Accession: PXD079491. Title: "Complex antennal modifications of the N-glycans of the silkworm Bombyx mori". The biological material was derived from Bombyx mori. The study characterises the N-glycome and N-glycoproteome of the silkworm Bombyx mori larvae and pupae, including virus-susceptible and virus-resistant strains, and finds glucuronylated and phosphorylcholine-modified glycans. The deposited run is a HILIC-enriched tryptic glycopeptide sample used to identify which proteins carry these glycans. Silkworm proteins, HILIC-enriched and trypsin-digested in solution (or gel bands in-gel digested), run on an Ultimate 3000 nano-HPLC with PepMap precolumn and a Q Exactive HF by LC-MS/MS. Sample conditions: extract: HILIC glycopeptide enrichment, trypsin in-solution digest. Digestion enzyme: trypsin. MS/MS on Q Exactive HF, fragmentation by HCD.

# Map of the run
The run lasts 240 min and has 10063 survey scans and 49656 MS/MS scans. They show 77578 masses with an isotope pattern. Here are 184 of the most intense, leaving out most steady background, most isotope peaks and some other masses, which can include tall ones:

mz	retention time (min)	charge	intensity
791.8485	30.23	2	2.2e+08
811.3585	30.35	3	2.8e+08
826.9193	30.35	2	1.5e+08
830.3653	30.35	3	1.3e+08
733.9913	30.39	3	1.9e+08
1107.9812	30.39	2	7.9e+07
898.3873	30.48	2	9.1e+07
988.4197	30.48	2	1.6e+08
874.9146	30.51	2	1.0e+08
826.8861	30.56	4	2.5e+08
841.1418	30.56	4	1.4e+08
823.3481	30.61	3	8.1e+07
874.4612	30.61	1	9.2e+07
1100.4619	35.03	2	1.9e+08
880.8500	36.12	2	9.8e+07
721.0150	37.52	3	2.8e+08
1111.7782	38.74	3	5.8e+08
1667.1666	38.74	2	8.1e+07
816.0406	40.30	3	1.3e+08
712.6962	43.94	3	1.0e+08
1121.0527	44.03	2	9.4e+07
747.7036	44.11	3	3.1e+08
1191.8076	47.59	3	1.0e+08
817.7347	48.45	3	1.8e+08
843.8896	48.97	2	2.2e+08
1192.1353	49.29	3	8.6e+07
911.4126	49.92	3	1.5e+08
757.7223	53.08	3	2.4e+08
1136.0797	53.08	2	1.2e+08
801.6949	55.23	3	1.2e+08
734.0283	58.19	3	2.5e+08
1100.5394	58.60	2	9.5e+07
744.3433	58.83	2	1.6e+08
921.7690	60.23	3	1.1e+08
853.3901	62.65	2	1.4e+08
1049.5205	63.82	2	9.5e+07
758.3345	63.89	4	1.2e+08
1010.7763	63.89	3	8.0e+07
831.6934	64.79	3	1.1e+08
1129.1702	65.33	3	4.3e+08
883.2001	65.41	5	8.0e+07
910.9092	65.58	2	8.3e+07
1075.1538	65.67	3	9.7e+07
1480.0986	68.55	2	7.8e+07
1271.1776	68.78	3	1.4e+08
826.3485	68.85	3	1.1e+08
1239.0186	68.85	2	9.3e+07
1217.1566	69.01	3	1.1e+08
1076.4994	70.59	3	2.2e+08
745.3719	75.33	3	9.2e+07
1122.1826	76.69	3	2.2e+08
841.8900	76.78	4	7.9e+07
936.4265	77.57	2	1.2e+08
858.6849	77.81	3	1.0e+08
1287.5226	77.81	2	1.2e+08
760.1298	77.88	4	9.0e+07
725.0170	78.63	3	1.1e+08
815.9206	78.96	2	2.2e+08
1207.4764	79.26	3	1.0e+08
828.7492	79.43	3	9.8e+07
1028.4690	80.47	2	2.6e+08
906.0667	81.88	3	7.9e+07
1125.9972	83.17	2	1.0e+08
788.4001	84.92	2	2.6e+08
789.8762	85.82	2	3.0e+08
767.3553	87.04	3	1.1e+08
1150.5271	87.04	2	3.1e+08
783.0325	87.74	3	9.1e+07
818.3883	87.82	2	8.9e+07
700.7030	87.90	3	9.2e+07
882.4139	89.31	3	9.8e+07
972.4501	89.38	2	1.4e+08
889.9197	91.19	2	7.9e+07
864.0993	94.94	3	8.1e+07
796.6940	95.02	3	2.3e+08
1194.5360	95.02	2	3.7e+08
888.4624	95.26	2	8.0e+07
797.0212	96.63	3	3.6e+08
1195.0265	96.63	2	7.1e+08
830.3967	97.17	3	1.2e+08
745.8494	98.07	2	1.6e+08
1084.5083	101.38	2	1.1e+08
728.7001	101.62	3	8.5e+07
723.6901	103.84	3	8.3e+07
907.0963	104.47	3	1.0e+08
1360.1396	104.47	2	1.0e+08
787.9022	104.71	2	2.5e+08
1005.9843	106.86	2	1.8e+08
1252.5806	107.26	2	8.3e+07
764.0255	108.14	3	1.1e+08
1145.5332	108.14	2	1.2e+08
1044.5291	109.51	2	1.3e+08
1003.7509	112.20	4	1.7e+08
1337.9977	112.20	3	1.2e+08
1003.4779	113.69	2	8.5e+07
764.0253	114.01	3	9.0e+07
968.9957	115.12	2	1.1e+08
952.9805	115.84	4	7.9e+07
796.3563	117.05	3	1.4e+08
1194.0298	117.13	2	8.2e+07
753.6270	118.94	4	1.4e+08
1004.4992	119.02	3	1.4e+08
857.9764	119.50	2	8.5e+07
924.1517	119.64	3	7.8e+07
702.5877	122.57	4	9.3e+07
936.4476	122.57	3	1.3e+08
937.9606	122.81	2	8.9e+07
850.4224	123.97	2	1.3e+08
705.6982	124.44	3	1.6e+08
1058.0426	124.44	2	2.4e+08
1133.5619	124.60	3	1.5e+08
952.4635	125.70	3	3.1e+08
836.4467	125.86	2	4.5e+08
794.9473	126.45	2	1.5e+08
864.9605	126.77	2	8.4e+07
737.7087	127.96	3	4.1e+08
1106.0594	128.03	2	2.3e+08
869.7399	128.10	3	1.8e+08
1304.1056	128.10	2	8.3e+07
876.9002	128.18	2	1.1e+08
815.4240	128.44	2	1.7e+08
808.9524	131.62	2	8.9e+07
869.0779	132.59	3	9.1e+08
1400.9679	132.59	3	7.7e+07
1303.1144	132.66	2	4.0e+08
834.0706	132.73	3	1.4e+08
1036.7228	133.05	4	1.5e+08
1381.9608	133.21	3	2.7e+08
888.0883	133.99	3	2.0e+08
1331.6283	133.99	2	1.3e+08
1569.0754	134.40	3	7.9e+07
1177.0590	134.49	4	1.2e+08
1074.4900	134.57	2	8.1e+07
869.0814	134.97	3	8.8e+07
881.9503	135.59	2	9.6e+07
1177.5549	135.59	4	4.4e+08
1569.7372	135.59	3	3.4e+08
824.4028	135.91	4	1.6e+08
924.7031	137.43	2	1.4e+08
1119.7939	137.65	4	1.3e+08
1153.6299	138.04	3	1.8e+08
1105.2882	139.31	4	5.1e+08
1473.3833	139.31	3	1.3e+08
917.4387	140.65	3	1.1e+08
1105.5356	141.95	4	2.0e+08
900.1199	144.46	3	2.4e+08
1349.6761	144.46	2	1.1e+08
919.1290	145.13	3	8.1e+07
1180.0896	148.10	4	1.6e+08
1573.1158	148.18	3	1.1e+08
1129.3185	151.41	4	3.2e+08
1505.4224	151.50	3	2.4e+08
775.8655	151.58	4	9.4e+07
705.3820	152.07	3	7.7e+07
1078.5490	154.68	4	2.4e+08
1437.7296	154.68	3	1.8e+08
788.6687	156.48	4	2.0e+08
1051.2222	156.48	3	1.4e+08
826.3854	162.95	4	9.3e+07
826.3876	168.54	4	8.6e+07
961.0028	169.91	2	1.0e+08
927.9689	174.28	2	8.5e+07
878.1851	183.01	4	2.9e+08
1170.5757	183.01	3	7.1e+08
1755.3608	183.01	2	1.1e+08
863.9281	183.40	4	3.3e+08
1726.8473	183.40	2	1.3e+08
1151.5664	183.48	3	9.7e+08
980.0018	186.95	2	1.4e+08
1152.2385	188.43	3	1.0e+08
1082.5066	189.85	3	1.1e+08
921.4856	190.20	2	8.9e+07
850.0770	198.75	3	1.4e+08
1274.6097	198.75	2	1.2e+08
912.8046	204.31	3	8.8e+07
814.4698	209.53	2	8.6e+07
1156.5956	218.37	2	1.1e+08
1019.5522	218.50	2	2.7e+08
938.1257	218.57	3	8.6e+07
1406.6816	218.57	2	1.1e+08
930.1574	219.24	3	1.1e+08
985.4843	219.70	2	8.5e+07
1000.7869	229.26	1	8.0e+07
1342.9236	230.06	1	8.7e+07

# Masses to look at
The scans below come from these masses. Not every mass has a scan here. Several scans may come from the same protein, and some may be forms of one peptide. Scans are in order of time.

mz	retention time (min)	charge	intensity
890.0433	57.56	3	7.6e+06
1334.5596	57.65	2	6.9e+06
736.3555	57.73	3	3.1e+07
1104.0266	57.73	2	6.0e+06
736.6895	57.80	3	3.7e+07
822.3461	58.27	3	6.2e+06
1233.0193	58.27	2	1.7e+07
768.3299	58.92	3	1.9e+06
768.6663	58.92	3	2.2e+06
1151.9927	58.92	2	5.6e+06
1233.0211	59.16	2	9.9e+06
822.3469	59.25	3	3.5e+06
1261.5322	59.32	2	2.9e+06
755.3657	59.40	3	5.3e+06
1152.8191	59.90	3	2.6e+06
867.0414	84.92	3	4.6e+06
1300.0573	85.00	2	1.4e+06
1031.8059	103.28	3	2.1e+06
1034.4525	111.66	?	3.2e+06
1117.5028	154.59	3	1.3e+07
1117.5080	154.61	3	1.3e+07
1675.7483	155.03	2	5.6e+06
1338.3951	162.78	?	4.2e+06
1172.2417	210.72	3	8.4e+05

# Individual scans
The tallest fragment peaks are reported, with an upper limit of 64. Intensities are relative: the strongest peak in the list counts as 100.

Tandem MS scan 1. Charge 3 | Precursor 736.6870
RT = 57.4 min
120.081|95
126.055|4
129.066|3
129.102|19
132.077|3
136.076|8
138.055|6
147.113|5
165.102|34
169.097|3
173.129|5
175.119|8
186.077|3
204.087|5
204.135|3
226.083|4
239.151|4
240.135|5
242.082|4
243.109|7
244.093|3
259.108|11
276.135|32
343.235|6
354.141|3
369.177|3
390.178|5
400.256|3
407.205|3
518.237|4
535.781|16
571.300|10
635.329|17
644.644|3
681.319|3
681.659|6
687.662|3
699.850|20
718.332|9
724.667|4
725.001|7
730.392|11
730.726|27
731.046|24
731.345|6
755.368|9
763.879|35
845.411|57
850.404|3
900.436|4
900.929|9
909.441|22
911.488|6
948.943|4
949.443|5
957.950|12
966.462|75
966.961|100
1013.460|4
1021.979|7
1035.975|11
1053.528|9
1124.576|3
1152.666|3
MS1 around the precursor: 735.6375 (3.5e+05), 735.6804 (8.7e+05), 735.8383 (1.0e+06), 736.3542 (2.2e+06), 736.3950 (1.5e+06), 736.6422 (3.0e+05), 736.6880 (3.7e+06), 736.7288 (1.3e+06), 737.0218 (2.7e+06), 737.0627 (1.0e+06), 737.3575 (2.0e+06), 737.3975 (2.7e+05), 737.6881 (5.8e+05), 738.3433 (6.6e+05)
Peptide: FQNQYQEQAPVRPTGQC(+57.02)R isolated at M+1
Assignment confidence: 99%
Close rivals: n/a
Fragment annotation: 175.12 is y1 | 718.33 is y6 | 535.78 is y9++ | 571.30 is y10++ | 635.33 is y11++ | 699.85 is y12++ | 763.88 is y13++ | 845.41 is y14++ | 909.44 is y15++ | 966.46 is y16++ | 644.64 is y16+++ | 276.14 is b2 | 390.18 is b3 | 518.24 is b4 | 1053.53 is y9-NH3 | 755.37 is y13-NH3++ | 900.44 is y15-H2O++ | 900.93 is y15-NH3++ | 957.95 is y16-NH3++ | 1021.98 is y17-NH3++ | 259.11 is b2-NH3 | 169.10 is internal AP | 243.11 is internal QN | 120.08 is imm(F) | 136.08 is imm(Y) | 966.96 is y16++ isotope

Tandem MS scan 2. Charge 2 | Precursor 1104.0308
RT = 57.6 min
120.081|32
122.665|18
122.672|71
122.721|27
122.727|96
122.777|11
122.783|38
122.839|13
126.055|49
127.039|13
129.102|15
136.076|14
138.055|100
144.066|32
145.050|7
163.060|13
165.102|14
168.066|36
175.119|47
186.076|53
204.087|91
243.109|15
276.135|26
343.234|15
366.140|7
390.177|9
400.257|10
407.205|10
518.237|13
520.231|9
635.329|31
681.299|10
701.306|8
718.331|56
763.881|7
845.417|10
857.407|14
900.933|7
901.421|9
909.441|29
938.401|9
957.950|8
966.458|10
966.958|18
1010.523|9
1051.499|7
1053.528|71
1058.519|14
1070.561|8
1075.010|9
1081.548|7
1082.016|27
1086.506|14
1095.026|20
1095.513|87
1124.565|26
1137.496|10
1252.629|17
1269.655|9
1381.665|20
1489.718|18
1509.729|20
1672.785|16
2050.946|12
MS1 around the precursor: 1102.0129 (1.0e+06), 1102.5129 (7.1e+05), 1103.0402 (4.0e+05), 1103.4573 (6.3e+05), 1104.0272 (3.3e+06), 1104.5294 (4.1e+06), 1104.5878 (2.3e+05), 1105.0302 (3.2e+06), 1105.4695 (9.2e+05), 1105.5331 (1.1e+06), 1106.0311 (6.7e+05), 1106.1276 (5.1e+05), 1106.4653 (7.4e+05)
Peptide: FQNQYQEQAPVRPTGQC(+57.02)R
Assignment confidence: 99%
Close rivals: n/a
Fragment annotation: 175.12 is y1 | 520.23 is y4 | 718.33 is y6 | 1070.56 is y9 | 1269.66 is y11 | 635.33 is y11++ | 763.88 is y13++ | 845.42 is y14++ | 909.44 is y15++ | 966.46 is y16++ | 276.14 is b2 | 390.18 is b3 | 518.24 is b4 | 681.30 is b5 | 938.40 is b7 | 1137.50 is b9 | 1489.72 is b12 | 701.31 is y6-NH3 | 857.41 is y7-NH3 | 1053.53 is y9-NH3 | 1124.57 is y10-NH3 | 1252.63 is y11-NH3 | 1381.67 is y12-NH3 | 1509.73 is y13-NH3 | 1672.79 is y14-NH3 | 900.93 is y15-NH3++ | 957.95 is y16-NH3++ | 1095.03 is p-H2O++ | 1095.51 is p-NH3++ | 243.11 is internal QN | 120.08 is imm(F) | 136.08 is imm(Y) | 966.96 is y16++ isotope

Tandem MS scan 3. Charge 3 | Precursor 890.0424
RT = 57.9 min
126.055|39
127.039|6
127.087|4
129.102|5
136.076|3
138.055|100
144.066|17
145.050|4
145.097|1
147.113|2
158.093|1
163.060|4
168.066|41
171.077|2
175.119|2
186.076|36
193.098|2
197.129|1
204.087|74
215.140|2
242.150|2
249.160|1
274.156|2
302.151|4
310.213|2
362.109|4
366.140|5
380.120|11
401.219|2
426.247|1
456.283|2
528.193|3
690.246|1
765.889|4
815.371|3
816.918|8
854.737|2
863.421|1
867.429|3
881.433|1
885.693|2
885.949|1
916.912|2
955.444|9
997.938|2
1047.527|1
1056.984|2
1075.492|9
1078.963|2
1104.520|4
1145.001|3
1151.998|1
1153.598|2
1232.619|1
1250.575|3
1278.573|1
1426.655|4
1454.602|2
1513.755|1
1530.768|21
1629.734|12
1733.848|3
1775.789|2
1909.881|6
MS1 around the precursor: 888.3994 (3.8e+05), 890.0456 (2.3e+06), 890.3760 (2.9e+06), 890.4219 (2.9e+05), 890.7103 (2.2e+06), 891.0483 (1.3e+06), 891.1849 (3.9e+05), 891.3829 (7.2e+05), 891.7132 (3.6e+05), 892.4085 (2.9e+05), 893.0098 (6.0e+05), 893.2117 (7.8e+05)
Peptide: unidentified

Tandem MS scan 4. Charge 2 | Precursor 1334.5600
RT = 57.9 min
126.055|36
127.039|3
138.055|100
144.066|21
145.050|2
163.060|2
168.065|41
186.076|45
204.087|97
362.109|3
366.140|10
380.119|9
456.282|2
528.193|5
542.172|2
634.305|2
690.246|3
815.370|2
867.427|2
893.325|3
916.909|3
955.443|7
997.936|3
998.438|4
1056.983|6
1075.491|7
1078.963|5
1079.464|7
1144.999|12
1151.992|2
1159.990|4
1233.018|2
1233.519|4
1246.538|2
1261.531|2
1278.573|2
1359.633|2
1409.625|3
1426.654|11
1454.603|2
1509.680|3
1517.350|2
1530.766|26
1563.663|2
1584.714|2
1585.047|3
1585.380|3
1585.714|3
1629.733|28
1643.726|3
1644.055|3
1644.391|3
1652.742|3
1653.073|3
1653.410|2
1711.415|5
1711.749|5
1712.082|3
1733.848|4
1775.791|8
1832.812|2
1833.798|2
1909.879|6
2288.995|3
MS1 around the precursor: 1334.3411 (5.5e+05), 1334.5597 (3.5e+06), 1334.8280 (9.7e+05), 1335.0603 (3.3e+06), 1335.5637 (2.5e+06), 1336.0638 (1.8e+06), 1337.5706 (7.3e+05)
Peptide: no reliable match

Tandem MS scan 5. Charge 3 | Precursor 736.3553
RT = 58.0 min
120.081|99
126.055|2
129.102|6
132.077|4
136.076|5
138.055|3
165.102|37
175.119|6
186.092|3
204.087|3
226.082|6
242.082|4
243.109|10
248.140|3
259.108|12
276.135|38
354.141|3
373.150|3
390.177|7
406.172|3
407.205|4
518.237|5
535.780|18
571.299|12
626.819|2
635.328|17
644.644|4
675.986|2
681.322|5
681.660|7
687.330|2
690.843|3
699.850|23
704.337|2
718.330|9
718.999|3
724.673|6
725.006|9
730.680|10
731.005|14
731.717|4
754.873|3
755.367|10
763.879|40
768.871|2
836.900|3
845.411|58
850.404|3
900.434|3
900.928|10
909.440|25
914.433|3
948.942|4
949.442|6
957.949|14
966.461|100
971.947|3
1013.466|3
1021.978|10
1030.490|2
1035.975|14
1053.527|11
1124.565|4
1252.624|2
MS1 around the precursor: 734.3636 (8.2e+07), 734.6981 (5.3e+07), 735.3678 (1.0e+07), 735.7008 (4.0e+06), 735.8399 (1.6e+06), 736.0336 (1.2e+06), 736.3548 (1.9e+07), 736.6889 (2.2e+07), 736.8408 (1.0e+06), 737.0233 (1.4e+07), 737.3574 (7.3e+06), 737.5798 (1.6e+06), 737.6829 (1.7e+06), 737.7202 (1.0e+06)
The same neutral mass as scan 2, in a different charge state and at about the same time. Recurring here: that scan's b4, y1, y6, y11++, y13++, y14++, y15++ and y16++.
Peptide: FQNQYQEQAPVRPTGQC(+57.02)R
Assignment confidence: 99%
Close rivals: n/a
Fragment annotation: 175.12 is y1 | 718.33 is y6 | 535.78 is y9++ | 571.30 is y10++ | 635.33 is y11++ | 699.85 is y12++ | 763.88 is y13++ | 845.41 is y14++ | 909.44 is y15++ | 966.46 is y16++ | 644.64 is y16+++ | 1030.49 is y17++ | 687.33 is y17+++ | 276.14 is b2 | 390.18 is b3 | 518.24 is b4 | 1053.53 is y9-NH3 | 1124.57 is y10-NH3 | 1252.62 is y11-NH3 | 626.82 is y11-NH3++ | 690.84 is y12-H2O++ | 754.87 is y13-H2O++ | 755.37 is y13-NH3++ | 836.90 is y14-NH3++ | 900.43 is y15-H2O++ | 900.93 is y15-NH3++ | 957.95 is y16-NH3++ | 1021.98 is y17-NH3++ | 259.11 is b2-NH3 | 373.15 is b3-NH3 | 248.14 is a2 | 730.68 is p-NH3+++ | 243.11 is internal QN | 406.17 is internal NQY | 120.08 is imm(F) | 136.08 is imm(Y)

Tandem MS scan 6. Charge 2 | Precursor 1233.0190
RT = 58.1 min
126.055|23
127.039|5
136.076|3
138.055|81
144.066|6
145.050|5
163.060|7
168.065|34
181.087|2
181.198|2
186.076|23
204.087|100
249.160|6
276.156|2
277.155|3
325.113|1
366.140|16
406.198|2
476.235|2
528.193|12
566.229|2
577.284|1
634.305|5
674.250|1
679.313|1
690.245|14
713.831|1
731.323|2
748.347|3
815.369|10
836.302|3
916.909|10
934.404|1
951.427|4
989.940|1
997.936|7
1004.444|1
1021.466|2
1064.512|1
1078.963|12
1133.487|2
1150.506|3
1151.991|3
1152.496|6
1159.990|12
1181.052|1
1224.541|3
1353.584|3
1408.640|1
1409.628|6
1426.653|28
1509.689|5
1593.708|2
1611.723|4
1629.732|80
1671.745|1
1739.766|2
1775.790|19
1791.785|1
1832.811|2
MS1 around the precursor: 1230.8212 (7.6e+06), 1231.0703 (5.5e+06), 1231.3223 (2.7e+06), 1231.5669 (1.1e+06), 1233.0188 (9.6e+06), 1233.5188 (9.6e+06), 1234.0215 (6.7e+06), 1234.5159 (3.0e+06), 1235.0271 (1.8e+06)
Peptide: YIEC(+57.02)IN(+1038.38)GTAEEK
Assignment confidence: 90%
Close rivals: n/a
Fragment annotation: 276.16 is y2 | 476.24 is y4 | 577.28 is y5 | 634.31 is y6 | 748.35 is y7 | 1021.47 is y9 | 1150.51 is y10 | 277.16 is b2 | 406.20 is b3 | 566.23 is b4 | 679.31 is b5 | 951.43 is b8 | 731.32 is y7-NH3 | 934.40 is b8-NH3 | 1004.44 is b9-H2O | 1133.49 is b10-H2O | 249.16 is a2 | 138.06 is HexNAc fragment oxonium | 144.07 is HexNAc fragment oxonium | 168.07 is HexNAc-2H2O oxonium | 186.08 is HexNAc-H2O oxonium | 204.09 is HexNAc oxonium | 366.14 is HexHexNAc oxonium | 528.19 is Hex2HexNAc oxonium | 713.83 is Y0++ | 815.37 is Y1++ | 916.91 is Y2++ | 989.94 is Y2+Fuc++ | 997.94 is Y3++ | 1078.96 is Y4++ | 1159.99 is Y5++ | 1426.65 is Y0 | 1629.73 is Y1 | 1775.79 is Y1+Fuc | 1832.81 is Y2 | 136.08 is imm(Y)

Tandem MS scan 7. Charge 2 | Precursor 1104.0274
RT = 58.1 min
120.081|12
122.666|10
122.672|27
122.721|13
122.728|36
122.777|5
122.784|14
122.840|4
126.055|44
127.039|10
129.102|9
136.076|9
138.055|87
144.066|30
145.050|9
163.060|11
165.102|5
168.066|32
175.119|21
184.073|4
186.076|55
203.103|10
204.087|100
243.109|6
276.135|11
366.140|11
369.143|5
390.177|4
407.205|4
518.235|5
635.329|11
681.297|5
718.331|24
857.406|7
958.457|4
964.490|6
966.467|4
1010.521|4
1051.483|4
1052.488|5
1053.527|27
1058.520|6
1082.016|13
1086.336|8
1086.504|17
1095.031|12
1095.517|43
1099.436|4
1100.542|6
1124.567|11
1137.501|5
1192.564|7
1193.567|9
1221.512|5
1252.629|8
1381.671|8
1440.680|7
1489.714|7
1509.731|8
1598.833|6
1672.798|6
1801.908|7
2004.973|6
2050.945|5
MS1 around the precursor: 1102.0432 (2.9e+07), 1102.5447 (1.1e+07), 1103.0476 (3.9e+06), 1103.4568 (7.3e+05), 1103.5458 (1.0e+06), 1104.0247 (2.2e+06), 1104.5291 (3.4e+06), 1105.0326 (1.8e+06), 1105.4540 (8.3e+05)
The same neutral mass as scan 5, in a different charge state and at about the same time. Shared peaks include that scan's b2, b3, b4, y1, y6, y11++ and y16++.
Peptide: FQNQYQEQAPVRPTGQC(+57.02)R
Assignment confidence: 90%
Close rivals: n/a
Fragment annotation: 175.12 is y1 | 718.33 is y6 | 635.33 is y11++ | 966.47 is y16++ | 276.14 is b2 | 390.18 is b3 | 518.24 is b4 | 681.30 is b5 | 1137.50 is b9 | 1489.71 is b12 | 857.41 is y7-NH3 | 1053.53 is y9-NH3 | 1124.57 is y10-NH3 | 1252.63 is y11-NH3 | 1381.67 is y12-NH3 | 1509.73 is y13-NH3 | 1672.80 is y14-NH3 | 1095.03 is p-H2O++ | 1095.52 is p-NH3++ | 120.08 is imm(F) | 136.08 is imm(Y)

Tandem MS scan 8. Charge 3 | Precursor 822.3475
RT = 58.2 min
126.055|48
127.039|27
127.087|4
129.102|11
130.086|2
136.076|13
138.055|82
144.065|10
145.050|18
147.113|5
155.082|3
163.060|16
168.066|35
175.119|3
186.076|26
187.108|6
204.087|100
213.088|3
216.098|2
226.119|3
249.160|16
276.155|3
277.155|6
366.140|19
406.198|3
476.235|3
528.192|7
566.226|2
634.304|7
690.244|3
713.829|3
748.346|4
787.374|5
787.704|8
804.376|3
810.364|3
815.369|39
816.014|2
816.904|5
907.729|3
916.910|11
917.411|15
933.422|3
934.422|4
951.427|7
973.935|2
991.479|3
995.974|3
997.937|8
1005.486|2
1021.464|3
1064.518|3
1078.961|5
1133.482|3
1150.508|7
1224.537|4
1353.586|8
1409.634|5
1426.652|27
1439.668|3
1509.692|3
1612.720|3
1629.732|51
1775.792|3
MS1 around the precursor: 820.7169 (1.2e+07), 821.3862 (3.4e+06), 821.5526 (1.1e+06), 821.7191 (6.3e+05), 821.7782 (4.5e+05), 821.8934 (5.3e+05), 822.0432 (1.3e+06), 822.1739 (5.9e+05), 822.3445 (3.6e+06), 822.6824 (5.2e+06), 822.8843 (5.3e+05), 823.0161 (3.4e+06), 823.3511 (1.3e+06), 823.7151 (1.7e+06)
Peptide: YIEC(+57.02)IN(+1038.38)GTAEEK
Assignment confidence: 90%
Close rivals: n/a
Fragment annotation: 147.11 is y1 | 276.16 is y2 | 476.24 is y4 | 634.30 is y6 | 748.35 is y7 | 1021.46 is y9 | 1150.51 is y10 | 277.16 is b2 | 406.20 is b3 | 566.23 is b4 | 951.43 is b8 | 129.10 is y1-H2O | 130.09 is y1-NH3 | 933.42 is b8-H2O | 1133.48 is b10-H2O | 249.16 is a2 | 138.06 is HexNAc fragment oxonium | 144.07 is HexNAc fragment oxonium | 168.07 is HexNAc-2H2O oxonium | 186.08 is HexNAc-H2O oxonium | 204.09 is HexNAc oxonium | 366.14 is HexHexNAc oxonium | 528.19 is Hex2HexNAc oxonium | 713.83 is Y0++ | 815.37 is Y1++ | 916.91 is Y2++ | 997.94 is Y3++ | 1078.96 is Y4++ | 1426.65 is Y0 | 1629.73 is Y1 | 1775.79 is Y1+Fuc | 136.08 is imm(Y) | 917.41 is Y2++ isotope

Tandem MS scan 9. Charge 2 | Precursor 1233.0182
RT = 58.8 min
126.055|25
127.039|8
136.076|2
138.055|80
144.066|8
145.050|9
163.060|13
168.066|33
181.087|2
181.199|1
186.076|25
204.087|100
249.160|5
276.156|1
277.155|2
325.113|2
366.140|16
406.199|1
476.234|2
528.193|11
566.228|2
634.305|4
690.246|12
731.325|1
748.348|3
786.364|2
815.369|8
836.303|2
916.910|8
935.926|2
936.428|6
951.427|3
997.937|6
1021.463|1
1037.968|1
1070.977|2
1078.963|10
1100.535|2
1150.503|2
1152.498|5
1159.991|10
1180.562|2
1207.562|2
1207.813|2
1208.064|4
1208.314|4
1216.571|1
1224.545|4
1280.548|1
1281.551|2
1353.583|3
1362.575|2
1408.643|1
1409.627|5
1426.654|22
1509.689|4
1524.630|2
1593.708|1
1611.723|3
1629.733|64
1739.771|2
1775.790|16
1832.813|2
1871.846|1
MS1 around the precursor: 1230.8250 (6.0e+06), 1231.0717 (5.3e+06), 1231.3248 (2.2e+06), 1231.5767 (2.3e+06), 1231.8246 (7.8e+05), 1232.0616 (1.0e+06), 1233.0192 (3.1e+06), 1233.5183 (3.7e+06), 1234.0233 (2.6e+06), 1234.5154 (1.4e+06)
Peptide: YIEC(+57.02)IN(+1038.38)GTAEEK
Assignment confidence: 90%
Close rivals: n/a
Fragment annotation: 276.16 is y2 | 476.23 is y4 | 634.31 is y6 | 748.35 is y7 | 1021.46 is y9 | 1150.50 is y10 | 277.16 is b2 | 406.20 is b3 | 566.23 is b4 | 951.43 is b8 | 1280.55 is b11 | 731.33 is y7-NH3 | 249.16 is a2 | 138.06 is HexNAc fragment oxonium | 144.07 is HexNAc fragment oxonium | 168.07 is HexNAc-2H2O oxonium | 186.08 is HexNAc-H2O oxonium | 204.09 is HexNAc oxonium | 366.14 is HexHexNAc oxonium | 528.19 is Hex2HexNAc oxonium | 815.37 is Y1++ | 916.91 is Y2++ | 997.94 is Y3++ | 1078.96 is Y4++ | 1159.99 is Y5++ | 1426.65 is Y0 | 1629.73 is Y1 | 1775.79 is Y1+Fuc | 1832.81 is Y2 | 136.08 is imm(Y) | 1281.55 is b11 isotope

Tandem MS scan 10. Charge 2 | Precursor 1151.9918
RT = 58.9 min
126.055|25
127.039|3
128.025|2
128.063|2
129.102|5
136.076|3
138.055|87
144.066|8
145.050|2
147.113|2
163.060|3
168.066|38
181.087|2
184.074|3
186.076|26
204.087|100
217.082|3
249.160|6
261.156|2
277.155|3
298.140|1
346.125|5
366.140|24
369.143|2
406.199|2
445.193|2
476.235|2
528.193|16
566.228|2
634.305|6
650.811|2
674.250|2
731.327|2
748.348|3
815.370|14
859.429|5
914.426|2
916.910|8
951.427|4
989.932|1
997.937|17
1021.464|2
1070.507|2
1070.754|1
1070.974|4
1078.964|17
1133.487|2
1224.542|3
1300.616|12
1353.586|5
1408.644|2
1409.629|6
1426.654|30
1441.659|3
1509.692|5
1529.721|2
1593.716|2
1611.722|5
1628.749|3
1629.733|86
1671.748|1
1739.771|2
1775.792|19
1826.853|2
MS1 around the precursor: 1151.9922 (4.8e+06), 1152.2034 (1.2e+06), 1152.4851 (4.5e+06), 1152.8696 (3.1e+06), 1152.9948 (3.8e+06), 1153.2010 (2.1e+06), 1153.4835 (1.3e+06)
Peptide: YIEC(+57.02)IN(+876.32)GTAEEK
Assignment confidence: 90%
Close rivals: n/a
Fragment annotation: 147.11 is y1 | 476.24 is y4 | 634.31 is y6 | 748.35 is y7 | 1021.46 is y9 | 277.16 is b2 | 406.20 is b3 | 566.23 is b4 | 951.43 is b8 | 129.10 is y1-H2O | 731.33 is y7-NH3 | 1133.49 is b10-H2O | 249.16 is a2 | 138.06 is HexNAc fragment oxonium | 144.07 is HexNAc fragment oxonium | 168.07 is HexNAc-2H2O oxonium | 186.08 is HexNAc-H2O oxonium | 204.09 is HexNAc oxonium | 366.14 is HexHexNAc oxonium | 528.19 is Hex2HexNAc oxonium | 815.37 is Y1++ | 916.91 is Y2++ | 989.93 is Y2+Fuc++ | 997.94 is Y3++ | 1078.96 is Y4++ | 1426.65 is Y0 | 1629.73 is Y1 | 1775.79 is Y1+Fuc | 136.08 is imm(Y)

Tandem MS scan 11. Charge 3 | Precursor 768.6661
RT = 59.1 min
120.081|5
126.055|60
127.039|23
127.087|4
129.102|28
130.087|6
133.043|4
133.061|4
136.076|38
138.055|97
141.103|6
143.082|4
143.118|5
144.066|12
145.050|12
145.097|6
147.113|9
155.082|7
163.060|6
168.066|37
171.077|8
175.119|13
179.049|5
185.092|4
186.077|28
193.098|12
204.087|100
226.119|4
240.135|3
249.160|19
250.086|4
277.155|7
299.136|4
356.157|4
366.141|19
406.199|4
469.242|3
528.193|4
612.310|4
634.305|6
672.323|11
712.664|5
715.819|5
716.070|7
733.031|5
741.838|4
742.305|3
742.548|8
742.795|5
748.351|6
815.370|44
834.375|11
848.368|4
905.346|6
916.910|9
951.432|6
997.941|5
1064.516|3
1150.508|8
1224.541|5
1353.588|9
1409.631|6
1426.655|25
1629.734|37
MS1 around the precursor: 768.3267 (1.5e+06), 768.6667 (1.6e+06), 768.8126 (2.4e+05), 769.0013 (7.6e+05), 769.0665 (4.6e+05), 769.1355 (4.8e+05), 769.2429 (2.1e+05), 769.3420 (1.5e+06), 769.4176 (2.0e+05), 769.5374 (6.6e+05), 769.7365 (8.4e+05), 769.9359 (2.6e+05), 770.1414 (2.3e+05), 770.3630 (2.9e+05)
Peptide: YIEC(+57.02)IN(+876.32)GTAEEK isolated at M+1
Assignment confidence: 90%
Close rivals: n/a
Fragment annotation: 147.11 is y1 | 634.31 is y6 | 748.35 is y7 | 1150.51 is y10 | 277.16 is b2 | 406.20 is b3 | 951.43 is b8 | 129.10 is y1-H2O | 130.09 is y1-NH3 | 249.16 is a2 | 138.06 is HexNAc fragment oxonium | 144.07 is HexNAc fragment oxonium | 168.07 is HexNAc-2H2O oxonium | 186.08 is HexNAc-H2O oxonium | 204.09 is HexNAc oxonium | 366.14 is HexHexNAc oxonium | 528.19 is Hex2HexNAc oxonium | 815.37 is Y1++ | 916.91 is Y2++ | 997.94 is Y3++ | 1426.66 is Y0 | 1629.73 is Y1 | 133.04 is imm(C(cam)) | 136.08 is imm(Y)

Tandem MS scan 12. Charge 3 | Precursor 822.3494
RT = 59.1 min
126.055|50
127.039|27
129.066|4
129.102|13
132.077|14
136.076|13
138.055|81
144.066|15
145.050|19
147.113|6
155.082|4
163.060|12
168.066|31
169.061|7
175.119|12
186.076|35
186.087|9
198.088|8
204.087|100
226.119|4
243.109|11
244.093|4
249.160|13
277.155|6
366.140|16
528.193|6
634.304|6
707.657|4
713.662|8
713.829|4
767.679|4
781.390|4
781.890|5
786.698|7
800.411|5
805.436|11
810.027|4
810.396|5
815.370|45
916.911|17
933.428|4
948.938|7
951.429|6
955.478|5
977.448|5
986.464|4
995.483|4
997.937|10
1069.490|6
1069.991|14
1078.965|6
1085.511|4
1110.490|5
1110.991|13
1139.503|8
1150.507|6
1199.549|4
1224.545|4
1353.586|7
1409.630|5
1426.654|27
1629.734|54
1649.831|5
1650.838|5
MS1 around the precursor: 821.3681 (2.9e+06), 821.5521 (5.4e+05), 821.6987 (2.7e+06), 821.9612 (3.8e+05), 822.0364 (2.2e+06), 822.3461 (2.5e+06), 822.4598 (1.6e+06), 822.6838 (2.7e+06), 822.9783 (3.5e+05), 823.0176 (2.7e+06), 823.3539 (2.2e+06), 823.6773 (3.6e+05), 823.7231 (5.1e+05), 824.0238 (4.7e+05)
Peptide: YIEC(+57.02)INGTAEEK, glycosylated (about 1038 Da of glycan, composition uncertain)
Assignment confidence: 90%
Close rivals: n/a
Fragment annotation: 147.11 is y1 | 634.30 is y6 | 1150.51 is y10 | 277.16 is b2 | 951.43 is b8 | 129.10 is y1-H2O | 249.16 is a2 | 138.06 is HexNAc fragment oxonium | 144.07 is HexNAc fragment oxonium | 168.07 is HexNAc-2H2O oxonium | 186.08 is HexNAc-H2O oxonium | 204.09 is HexNAc oxonium | 366.14 is HexHexNAc oxonium | 528.19 is Hex2HexNAc oxonium | 713.83 is Y0++ | 815.37 is Y1++ | 916.91 is Y2++ | 997.94 is Y3++ | 1078.97 is Y4++ | 1426.65 is Y0 | 1629.73 is Y1 | 136.08 is imm(Y)

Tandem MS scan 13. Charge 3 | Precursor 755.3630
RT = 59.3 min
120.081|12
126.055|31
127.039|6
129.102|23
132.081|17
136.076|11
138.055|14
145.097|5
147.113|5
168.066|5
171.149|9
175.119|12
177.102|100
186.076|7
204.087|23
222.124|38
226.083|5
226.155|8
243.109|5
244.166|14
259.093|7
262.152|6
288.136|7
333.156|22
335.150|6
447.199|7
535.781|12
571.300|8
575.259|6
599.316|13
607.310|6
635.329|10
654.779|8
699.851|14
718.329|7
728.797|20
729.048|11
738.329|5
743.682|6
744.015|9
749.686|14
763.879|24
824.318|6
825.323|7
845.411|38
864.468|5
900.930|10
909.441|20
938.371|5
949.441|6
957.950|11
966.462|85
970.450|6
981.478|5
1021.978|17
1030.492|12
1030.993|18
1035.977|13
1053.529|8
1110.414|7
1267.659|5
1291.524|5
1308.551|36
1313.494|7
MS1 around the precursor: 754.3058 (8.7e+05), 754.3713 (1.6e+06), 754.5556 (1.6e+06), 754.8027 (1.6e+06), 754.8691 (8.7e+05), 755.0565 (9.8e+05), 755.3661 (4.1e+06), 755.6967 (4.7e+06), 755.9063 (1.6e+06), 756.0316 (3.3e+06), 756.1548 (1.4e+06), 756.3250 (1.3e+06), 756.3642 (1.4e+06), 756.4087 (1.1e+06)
Relative to scan 2, the neutral mass is about 57.02 Da heavier. The peaks in common include that scan's y1, y6, y11++, y13++, y14++, y15++ and y16++. Moved by the same mass: scan 2's b2 to 333.16, b3 to 447.20, b4 to 575.26.
Peptide: (+57.02)-FQNQYQEQAPVRPTGQC(+57.02)R
Assignment confidence: 85%
Close rivals: n/a
Fragment annotation: 175.12 is y1 | 335.15 is y2 | 718.33 is y6 | 535.78 is y9++ | 571.30 is y10++ | 635.33 is y11++ | 699.85 is y12++ | 763.88 is y13++ | 845.41 is y14++ | 909.44 is y15++ | 966.46 is y16++ | 1030.49 is y17++ | 333.16 is b2 | 447.20 is b3 | 575.26 is b4 | 1053.53 is y9-NH3 | 900.93 is y15-NH3++ | 957.95 is y16-NH3++ | 1021.98 is y17-NH3++ | 177.10 is a1 | 749.69 is p-NH3+++ | 243.11 is internal QN | 120.08 is imm(F) | 136.08 is imm(Y) | 1030.99 is y17++ isotope

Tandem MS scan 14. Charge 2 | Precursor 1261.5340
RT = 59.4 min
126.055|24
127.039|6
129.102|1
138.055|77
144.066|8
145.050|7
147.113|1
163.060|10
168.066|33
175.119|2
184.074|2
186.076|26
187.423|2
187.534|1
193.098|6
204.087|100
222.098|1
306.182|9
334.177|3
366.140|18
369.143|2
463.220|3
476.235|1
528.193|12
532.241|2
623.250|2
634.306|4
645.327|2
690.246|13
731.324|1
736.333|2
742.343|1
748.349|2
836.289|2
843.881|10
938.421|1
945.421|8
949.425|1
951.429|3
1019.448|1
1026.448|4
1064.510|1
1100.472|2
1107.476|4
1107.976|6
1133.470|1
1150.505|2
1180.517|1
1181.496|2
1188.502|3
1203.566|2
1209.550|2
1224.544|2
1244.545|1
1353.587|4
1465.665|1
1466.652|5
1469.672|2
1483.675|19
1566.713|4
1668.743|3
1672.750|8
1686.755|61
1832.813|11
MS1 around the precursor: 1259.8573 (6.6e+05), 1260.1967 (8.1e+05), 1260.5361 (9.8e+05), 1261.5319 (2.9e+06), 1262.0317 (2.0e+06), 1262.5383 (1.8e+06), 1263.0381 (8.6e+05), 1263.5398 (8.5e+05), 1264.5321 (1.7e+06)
Peptide: unidentified

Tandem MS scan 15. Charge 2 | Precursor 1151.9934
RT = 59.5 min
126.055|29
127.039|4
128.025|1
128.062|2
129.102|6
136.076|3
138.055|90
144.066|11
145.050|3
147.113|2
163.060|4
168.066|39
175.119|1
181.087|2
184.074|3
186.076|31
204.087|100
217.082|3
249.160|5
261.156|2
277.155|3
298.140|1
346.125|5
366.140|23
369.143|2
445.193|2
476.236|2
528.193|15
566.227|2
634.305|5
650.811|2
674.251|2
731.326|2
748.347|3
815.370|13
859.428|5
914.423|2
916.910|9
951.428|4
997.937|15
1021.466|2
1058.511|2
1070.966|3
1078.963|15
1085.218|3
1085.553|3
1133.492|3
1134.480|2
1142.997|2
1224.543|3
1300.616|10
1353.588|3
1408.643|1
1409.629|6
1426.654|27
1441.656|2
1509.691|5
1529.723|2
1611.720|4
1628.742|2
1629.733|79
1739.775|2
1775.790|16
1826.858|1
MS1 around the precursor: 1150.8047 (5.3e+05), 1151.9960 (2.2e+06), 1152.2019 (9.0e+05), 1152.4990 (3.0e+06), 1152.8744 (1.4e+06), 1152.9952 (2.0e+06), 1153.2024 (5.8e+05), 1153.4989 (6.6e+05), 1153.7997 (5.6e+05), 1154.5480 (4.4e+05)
Peptide: YIEC(+57.02)IN(+876.32)GTAEEK
Assignment confidence: 90%
Close rivals: n/a
Fragment annotation: 147.11 is y1 | 476.24 is y4 | 634.31 is y6 | 748.35 is y7 | 1021.47 is y9 | 277.16 is b2 | 566.23 is b4 | 951.43 is b8 | 129.10 is y1-H2O | 731.33 is y7-NH3 | 1133.49 is b10-H2O | 1134.48 is b10-NH3 | 249.16 is a2 | 138.06 is HexNAc fragment oxonium | 144.07 is HexNAc fragment oxonium | 168.07 is HexNAc-2H2O oxonium | 186.08 is HexNAc-H2O oxonium | 204.09 is HexNAc oxonium | 366.14 is HexHexNAc oxonium | 528.19 is Hex2HexNAc oxonium | 815.37 is Y1++ | 916.91 is Y2++ | 997.94 is Y3++ | 1078.96 is Y4++ | 1426.65 is Y0 | 1629.73 is Y1 | 1775.79 is Y1+Fuc | 136.08 is imm(Y)

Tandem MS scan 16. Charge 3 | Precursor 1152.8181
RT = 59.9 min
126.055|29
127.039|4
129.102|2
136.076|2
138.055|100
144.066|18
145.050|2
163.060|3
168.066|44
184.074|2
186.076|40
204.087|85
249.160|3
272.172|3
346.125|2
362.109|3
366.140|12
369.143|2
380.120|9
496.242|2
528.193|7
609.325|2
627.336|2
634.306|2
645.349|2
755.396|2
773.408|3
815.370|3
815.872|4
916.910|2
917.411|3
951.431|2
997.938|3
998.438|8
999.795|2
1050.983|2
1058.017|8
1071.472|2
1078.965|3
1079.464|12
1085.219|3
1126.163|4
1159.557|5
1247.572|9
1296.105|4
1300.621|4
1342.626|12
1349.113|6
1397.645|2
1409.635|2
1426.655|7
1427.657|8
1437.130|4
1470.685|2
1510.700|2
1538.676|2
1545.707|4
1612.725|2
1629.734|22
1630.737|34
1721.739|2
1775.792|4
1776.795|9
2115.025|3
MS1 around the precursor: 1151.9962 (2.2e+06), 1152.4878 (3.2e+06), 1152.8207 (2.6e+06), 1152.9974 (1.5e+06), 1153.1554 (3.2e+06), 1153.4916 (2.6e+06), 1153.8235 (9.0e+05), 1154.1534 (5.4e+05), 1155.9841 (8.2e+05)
Peptide: unidentified

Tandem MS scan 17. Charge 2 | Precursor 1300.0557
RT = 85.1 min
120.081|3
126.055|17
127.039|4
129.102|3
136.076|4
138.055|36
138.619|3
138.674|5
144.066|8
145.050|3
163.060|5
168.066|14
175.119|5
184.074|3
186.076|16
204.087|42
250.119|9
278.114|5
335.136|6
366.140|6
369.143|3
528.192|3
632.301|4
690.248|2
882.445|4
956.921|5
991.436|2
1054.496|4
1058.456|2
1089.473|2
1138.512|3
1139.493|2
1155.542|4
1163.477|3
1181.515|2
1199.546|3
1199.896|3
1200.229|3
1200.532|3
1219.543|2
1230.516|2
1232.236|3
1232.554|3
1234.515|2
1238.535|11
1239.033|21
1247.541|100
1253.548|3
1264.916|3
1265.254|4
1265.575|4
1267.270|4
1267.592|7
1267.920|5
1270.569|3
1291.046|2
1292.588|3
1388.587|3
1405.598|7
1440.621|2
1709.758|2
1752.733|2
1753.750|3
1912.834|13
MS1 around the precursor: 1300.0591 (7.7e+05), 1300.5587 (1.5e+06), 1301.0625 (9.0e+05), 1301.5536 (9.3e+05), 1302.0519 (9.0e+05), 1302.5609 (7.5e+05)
Peptide: VSDLSDTESDASSAAGDSGIEGEDER
Assignment confidence: 60%
Close rivals: n/a
Fragment annotation: 175.12 is y1 | 991.44 is y9 | 1163.48 is y11 | 1234.52 is y12 | 1752.73 is b19 | 1291.05 is p-H2O++ | 1753.75 is b19 isotope

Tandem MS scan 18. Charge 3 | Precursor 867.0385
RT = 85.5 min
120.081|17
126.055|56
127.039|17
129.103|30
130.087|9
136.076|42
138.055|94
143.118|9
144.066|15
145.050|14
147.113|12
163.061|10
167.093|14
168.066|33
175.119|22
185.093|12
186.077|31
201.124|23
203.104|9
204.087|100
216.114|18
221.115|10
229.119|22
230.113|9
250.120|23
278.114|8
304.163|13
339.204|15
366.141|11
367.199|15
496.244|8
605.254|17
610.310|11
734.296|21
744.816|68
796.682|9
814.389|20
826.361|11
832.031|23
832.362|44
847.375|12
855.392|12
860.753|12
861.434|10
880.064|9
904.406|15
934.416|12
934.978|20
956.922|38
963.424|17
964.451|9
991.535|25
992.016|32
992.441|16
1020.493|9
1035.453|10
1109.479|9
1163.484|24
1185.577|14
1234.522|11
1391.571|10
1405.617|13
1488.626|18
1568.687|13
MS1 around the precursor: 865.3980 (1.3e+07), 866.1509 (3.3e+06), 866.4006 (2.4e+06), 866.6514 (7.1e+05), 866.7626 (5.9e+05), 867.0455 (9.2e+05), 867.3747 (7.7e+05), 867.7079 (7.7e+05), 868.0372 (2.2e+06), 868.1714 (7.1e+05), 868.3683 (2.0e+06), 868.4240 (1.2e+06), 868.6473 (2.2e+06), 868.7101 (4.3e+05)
Peptide: VSDLSDTESDASSAAGDSGIEGEDER
Assignment confidence: 90%
Close rivals: n/a
Fragment annotation: 175.12 is y1 | 304.16 is y2 | 605.25 is y5 | 734.30 is y6 | 904.41 is y8 | 1163.48 is y11 | 1234.52 is y12 | 847.38 is b8

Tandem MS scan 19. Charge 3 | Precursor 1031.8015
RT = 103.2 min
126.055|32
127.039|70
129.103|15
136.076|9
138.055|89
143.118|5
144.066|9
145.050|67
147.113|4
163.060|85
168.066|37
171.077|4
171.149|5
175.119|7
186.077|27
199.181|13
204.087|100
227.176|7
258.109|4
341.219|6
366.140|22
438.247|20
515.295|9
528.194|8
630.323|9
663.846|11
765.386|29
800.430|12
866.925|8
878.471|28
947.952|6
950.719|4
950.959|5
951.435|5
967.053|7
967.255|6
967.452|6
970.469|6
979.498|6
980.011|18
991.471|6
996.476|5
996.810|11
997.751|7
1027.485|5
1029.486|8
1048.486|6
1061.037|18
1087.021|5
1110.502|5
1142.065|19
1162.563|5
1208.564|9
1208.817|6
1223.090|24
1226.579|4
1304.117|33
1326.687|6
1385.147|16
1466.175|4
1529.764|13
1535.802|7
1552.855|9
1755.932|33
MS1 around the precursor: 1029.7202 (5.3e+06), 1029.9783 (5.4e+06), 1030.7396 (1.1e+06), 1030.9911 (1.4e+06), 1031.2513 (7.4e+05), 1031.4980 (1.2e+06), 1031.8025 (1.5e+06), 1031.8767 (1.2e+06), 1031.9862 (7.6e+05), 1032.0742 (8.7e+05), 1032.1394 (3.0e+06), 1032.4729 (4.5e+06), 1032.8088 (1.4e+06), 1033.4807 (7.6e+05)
Peptide: LLPAFN(+1540.53)TSTGIPHGK
Assignment confidence: 90%
Close rivals: n/a
Fragment annotation: 147.11 is y1 | 438.25 is y4 | 1326.69 is y13 | 663.85 is y13++ | 227.18 is b2 | 129.10 is y1-H2O | 199.18 is a2 | 138.06 is HexNAc fragment oxonium | 144.07 is HexNAc fragment oxonium | 168.07 is HexNAc-2H2O oxonium | 186.08 is HexNAc-H2O oxonium | 204.09 is HexNAc oxonium | 366.14 is HexHexNAc oxonium | 528.19 is Hex2HexNAc oxonium | 878.47 is Y1++ | 980.01 is Y2++ | 1061.04 is Y3++ | 1142.07 is Y4++ | 1223.09 is Y5++ | 1552.86 is Y0 | 1755.93 is Y1

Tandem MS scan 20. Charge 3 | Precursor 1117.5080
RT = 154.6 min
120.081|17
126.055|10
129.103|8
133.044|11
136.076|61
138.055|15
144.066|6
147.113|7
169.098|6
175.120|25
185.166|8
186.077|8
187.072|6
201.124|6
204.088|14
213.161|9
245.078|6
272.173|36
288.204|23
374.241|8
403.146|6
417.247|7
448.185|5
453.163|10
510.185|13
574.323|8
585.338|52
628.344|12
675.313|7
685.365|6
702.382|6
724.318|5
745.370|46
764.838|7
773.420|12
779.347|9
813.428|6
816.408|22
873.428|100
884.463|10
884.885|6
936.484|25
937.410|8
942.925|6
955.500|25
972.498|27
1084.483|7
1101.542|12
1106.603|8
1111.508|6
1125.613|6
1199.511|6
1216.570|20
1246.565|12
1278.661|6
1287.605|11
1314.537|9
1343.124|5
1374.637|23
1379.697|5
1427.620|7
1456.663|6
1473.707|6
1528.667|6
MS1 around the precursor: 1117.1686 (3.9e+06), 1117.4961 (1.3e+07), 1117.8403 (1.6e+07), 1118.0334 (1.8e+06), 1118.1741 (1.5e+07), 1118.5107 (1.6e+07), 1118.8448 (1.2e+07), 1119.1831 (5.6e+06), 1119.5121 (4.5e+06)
Peptide: VLYC(+57.02)GGESAFDDLTSTC(+57.02)VSADEVGAC(+57.02)PAELR isolated at M+1
Assignment confidence: 99%
Close rivals: n/a
Fragment annotation: 175.12 is y1 | 288.20 is y2 | 417.25 is y3 | 585.34 is y5 | 745.37 is y6 | 816.41 is y7 | 873.43 is y8 | 972.50 is y9 | 1101.54 is y10 | 1216.57 is y11 | 1287.61 is y12 | 1374.64 is y13 | 1473.71 is y14 | 213.16 is b2 | 779.35 is b7 | 937.41 is b9 | 1084.48 is b10 | 1199.51 is b11 | 1314.54 is b12 | 1427.62 is b13 | 1528.67 is b14 | 185.17 is a2 | 169.10 is internal PA | 187.07 is internal GE | 245.08 is internal DE | 403.15 is internal SADE | 448.19 is internal STC(+57.02)V | 120.08 is imm(F) | 133.04 is imm(C(cam)) | 136.08 is imm(Y)

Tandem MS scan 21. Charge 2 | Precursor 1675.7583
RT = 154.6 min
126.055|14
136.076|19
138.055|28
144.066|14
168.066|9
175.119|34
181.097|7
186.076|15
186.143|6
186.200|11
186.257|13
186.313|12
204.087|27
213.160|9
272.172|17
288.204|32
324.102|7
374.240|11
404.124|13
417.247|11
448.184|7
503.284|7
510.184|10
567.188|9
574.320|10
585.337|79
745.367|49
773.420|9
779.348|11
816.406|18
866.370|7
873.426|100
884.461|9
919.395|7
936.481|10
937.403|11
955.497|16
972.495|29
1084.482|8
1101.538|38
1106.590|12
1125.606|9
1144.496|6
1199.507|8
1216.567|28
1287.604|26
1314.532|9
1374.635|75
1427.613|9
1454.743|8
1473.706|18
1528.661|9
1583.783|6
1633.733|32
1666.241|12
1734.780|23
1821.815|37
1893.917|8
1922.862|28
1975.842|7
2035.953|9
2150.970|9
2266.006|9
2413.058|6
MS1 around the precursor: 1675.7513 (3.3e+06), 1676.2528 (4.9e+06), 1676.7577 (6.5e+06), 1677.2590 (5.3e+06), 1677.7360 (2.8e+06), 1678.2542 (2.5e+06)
Peptide: VLYC(+57.02)GGESAFDDLTSTC(+57.02)VSADEVGAC(+57.02)PAELR isolated at M+1
Assignment confidence: 99%
Close rivals: n/a
Fragment annotation: 175.12 is y1 | 288.20 is y2 | 417.25 is y3 | 585.34 is y5 | 745.37 is y6 | 816.41 is y7 | 873.43 is y8 | 972.50 is y9 | 1101.54 is y10 | 1216.57 is y11 | 1287.60 is y12 | 1374.64 is y13 | 1473.71 is y14 | 1633.73 is y15 | 1734.78 is y16 | 1821.82 is y17 | 1922.86 is y18 | 2035.95 is y19 | 2150.97 is y20 | 2266.01 is y21 | 2413.06 is y22 | 213.16 is b2 | 779.35 is b7 | 866.37 is b8 | 937.40 is b9 | 1084.48 is b10 | 1199.51 is b11 | 1314.53 is b12 | 1427.61 is b13 | 1528.66 is b14 | 1975.84 is b18 | 919.40 is b9-H2O | 1666.24 is p-H2O++ | 324.10 is internal YC(+57.02) | 404.12 is internal C(+57.02)GGE | 448.18 is internal STC(+57.02)V | 136.08 is imm(Y)

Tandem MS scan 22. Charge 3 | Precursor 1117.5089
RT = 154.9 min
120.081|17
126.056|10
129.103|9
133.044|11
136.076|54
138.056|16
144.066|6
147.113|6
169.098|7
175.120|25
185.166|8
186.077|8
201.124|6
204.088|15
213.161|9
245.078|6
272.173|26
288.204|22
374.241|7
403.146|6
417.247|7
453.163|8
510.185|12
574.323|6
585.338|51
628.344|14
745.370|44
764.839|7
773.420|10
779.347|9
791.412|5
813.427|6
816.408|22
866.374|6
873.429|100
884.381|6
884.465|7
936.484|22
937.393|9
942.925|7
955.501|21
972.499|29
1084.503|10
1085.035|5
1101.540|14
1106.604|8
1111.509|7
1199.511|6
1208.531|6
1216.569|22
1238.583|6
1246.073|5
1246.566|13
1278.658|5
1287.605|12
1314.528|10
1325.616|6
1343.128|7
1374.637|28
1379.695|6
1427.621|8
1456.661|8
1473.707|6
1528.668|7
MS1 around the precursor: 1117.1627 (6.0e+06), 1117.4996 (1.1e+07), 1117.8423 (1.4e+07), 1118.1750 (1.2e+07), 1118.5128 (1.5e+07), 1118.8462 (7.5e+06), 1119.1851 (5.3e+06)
Peptide: VLYC(+57.02)GGESAFDDLTSTC(+57.02)VSADEVGAC(+57.02)PAELR isolated at M+1
Assignment confidence: 99%
Close rivals: n/a
Fragment annotation: 175.12 is y1 | 288.20 is y2 | 417.25 is y3 | 585.34 is y5 | 745.37 is y6 | 816.41 is y7 | 873.43 is y8 | 972.50 is y9 | 1101.54 is y10 | 1216.57 is y11 | 1287.61 is y12 | 1374.64 is y13 | 1473.71 is y14 | 213.16 is b2 | 779.35 is b7 | 866.37 is b8 | 1199.51 is b11 | 1314.53 is b12 | 1427.62 is b13 | 1528.67 is b14 | 185.17 is a2 | 169.10 is internal PA | 245.08 is internal DE | 403.15 is internal SADE | 120.08 is imm(F) | 133.04 is imm(C(cam)) | 136.08 is imm(Y)

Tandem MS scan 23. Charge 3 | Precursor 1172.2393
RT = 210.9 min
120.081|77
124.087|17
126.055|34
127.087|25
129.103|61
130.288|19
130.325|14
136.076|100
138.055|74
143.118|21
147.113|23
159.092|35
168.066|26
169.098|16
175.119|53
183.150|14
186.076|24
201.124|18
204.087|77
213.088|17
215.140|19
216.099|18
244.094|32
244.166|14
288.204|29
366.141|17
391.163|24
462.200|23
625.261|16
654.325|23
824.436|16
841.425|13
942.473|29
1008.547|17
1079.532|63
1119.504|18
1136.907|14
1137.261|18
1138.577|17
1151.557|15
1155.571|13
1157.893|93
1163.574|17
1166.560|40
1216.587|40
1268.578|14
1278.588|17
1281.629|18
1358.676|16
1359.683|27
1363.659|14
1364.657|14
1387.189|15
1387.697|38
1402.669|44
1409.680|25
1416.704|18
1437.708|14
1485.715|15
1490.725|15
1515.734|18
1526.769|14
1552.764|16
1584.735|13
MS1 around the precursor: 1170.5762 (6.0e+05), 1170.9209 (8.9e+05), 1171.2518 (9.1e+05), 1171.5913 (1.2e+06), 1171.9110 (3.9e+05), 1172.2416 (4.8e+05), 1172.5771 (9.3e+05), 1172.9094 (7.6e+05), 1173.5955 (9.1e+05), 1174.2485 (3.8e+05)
Peptide: unidentified

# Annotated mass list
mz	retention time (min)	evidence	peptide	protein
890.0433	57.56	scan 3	no label	-
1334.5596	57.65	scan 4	no label	-
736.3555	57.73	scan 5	FQNQYQEQAPVRPTGQC(+57.02)R	Chitin-binding type-2 domain-containing protein (A0A8R2R3Z3)
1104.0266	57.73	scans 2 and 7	FQNQYQEQAPVRPTGQC(+57.02)R	Chitin-binding type-2 domain-containing protein (A0A8R2R3Z3)
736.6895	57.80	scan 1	FQNQYQEQAPVRPTGQC(+57.02)R isolated at M+1	Chitin-binding type-2 domain-containing protein (A0A8R2R3Z3)
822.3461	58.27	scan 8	YIEC(+57.02)IN(+1038.38)GTAEEK	Chitin-binding type-2 domain-containing protein (A0A8R2R3Z3)
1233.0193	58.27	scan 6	YIEC(+57.02)IN(+1038.38)GTAEEK	Chitin-binding type-2 domain-containing protein (A0A8R2R3Z3)
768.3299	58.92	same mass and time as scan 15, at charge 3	YIEC(+57.02)IN(+876.32)GTAEEK	Chitin-binding type-2 domain-containing protein (A0A8R2R3Z3)
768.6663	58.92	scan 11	YIEC(+57.02)IN(+876.32)GTAEEK isolated at M+1	Chitin-binding type-2 domain-containing protein (A0A8R2R3Z3)
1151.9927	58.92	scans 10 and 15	YIEC(+57.02)IN(+876.32)GTAEEK	Chitin-binding type-2 domain-containing protein (A0A8R2R3Z3)
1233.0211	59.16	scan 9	YIEC(+57.02)IN(+1038.38)GTAEEK	Chitin-binding type-2 domain-containing protein (A0A8R2R3Z3)
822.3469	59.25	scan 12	YIEC(+57.02)INGTAEEK, glycosylated (about 1038 Da of glycan, composition uncertain)	Chitin-binding type-2 domain-containing protein (A0A8R2R3Z3)
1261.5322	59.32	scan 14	no label	-
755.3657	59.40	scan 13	(+57.02)-FQNQYQEQAPVRPTGQC(+57.02)R	Chitin-binding type-2 domain-containing protein (A0A8R2R3Z3)
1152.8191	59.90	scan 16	no label	-
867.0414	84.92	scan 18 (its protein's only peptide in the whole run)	VSDLSDTESDASSAAGDSGIEGEDER	Uncharacterized protein (A0A8R1WNZ3) (rests on one peptide)
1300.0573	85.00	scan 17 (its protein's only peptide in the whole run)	VSDLSDTESDASSAAGDSGIEGEDER (uncertain)	Uncharacterized protein (A0A8R1WNZ3), if the peptide is right (rests on one peptide)
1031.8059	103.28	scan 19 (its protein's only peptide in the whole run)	LLPAFN(+1540.53)TSTGIPHGK	alpha-1,2-Mannosidase (A0A8R1WMD7) (rests on one peptide)
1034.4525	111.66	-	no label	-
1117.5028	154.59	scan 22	VLYC(+57.02)GGESAFDDLTSTC(+57.02)VSADEVGAC(+57.02)PAELR isolated at M+1	Chitin-binding type-2 domain-containing protein (A0A8R2R3Z3)
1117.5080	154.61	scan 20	VLYC(+57.02)GGESAFDDLTSTC(+57.02)VSADEVGAC(+57.02)PAELR isolated at M+1	Chitin-binding type-2 domain-containing protein (A0A8R2R3Z3)
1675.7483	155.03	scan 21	VLYC(+57.02)GGESAFDDLTSTC(+57.02)VSADEVGAC(+57.02)PAELR isolated at M+1	Chitin-binding type-2 domain-containing protein (A0A8R2R3Z3)
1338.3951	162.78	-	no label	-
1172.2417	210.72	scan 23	no label	-

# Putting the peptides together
- Scans 1, 2, 5, 6, 7, 8, 9, 10, 11, 12, 13, 15, 20, 21 and 22: 3 peptides of Chitin-binding type-2 domain-containing protein (A0A8R2R3Z3). These scans cover residues 30-47, 62-73 and 215-245 of its 280 residues.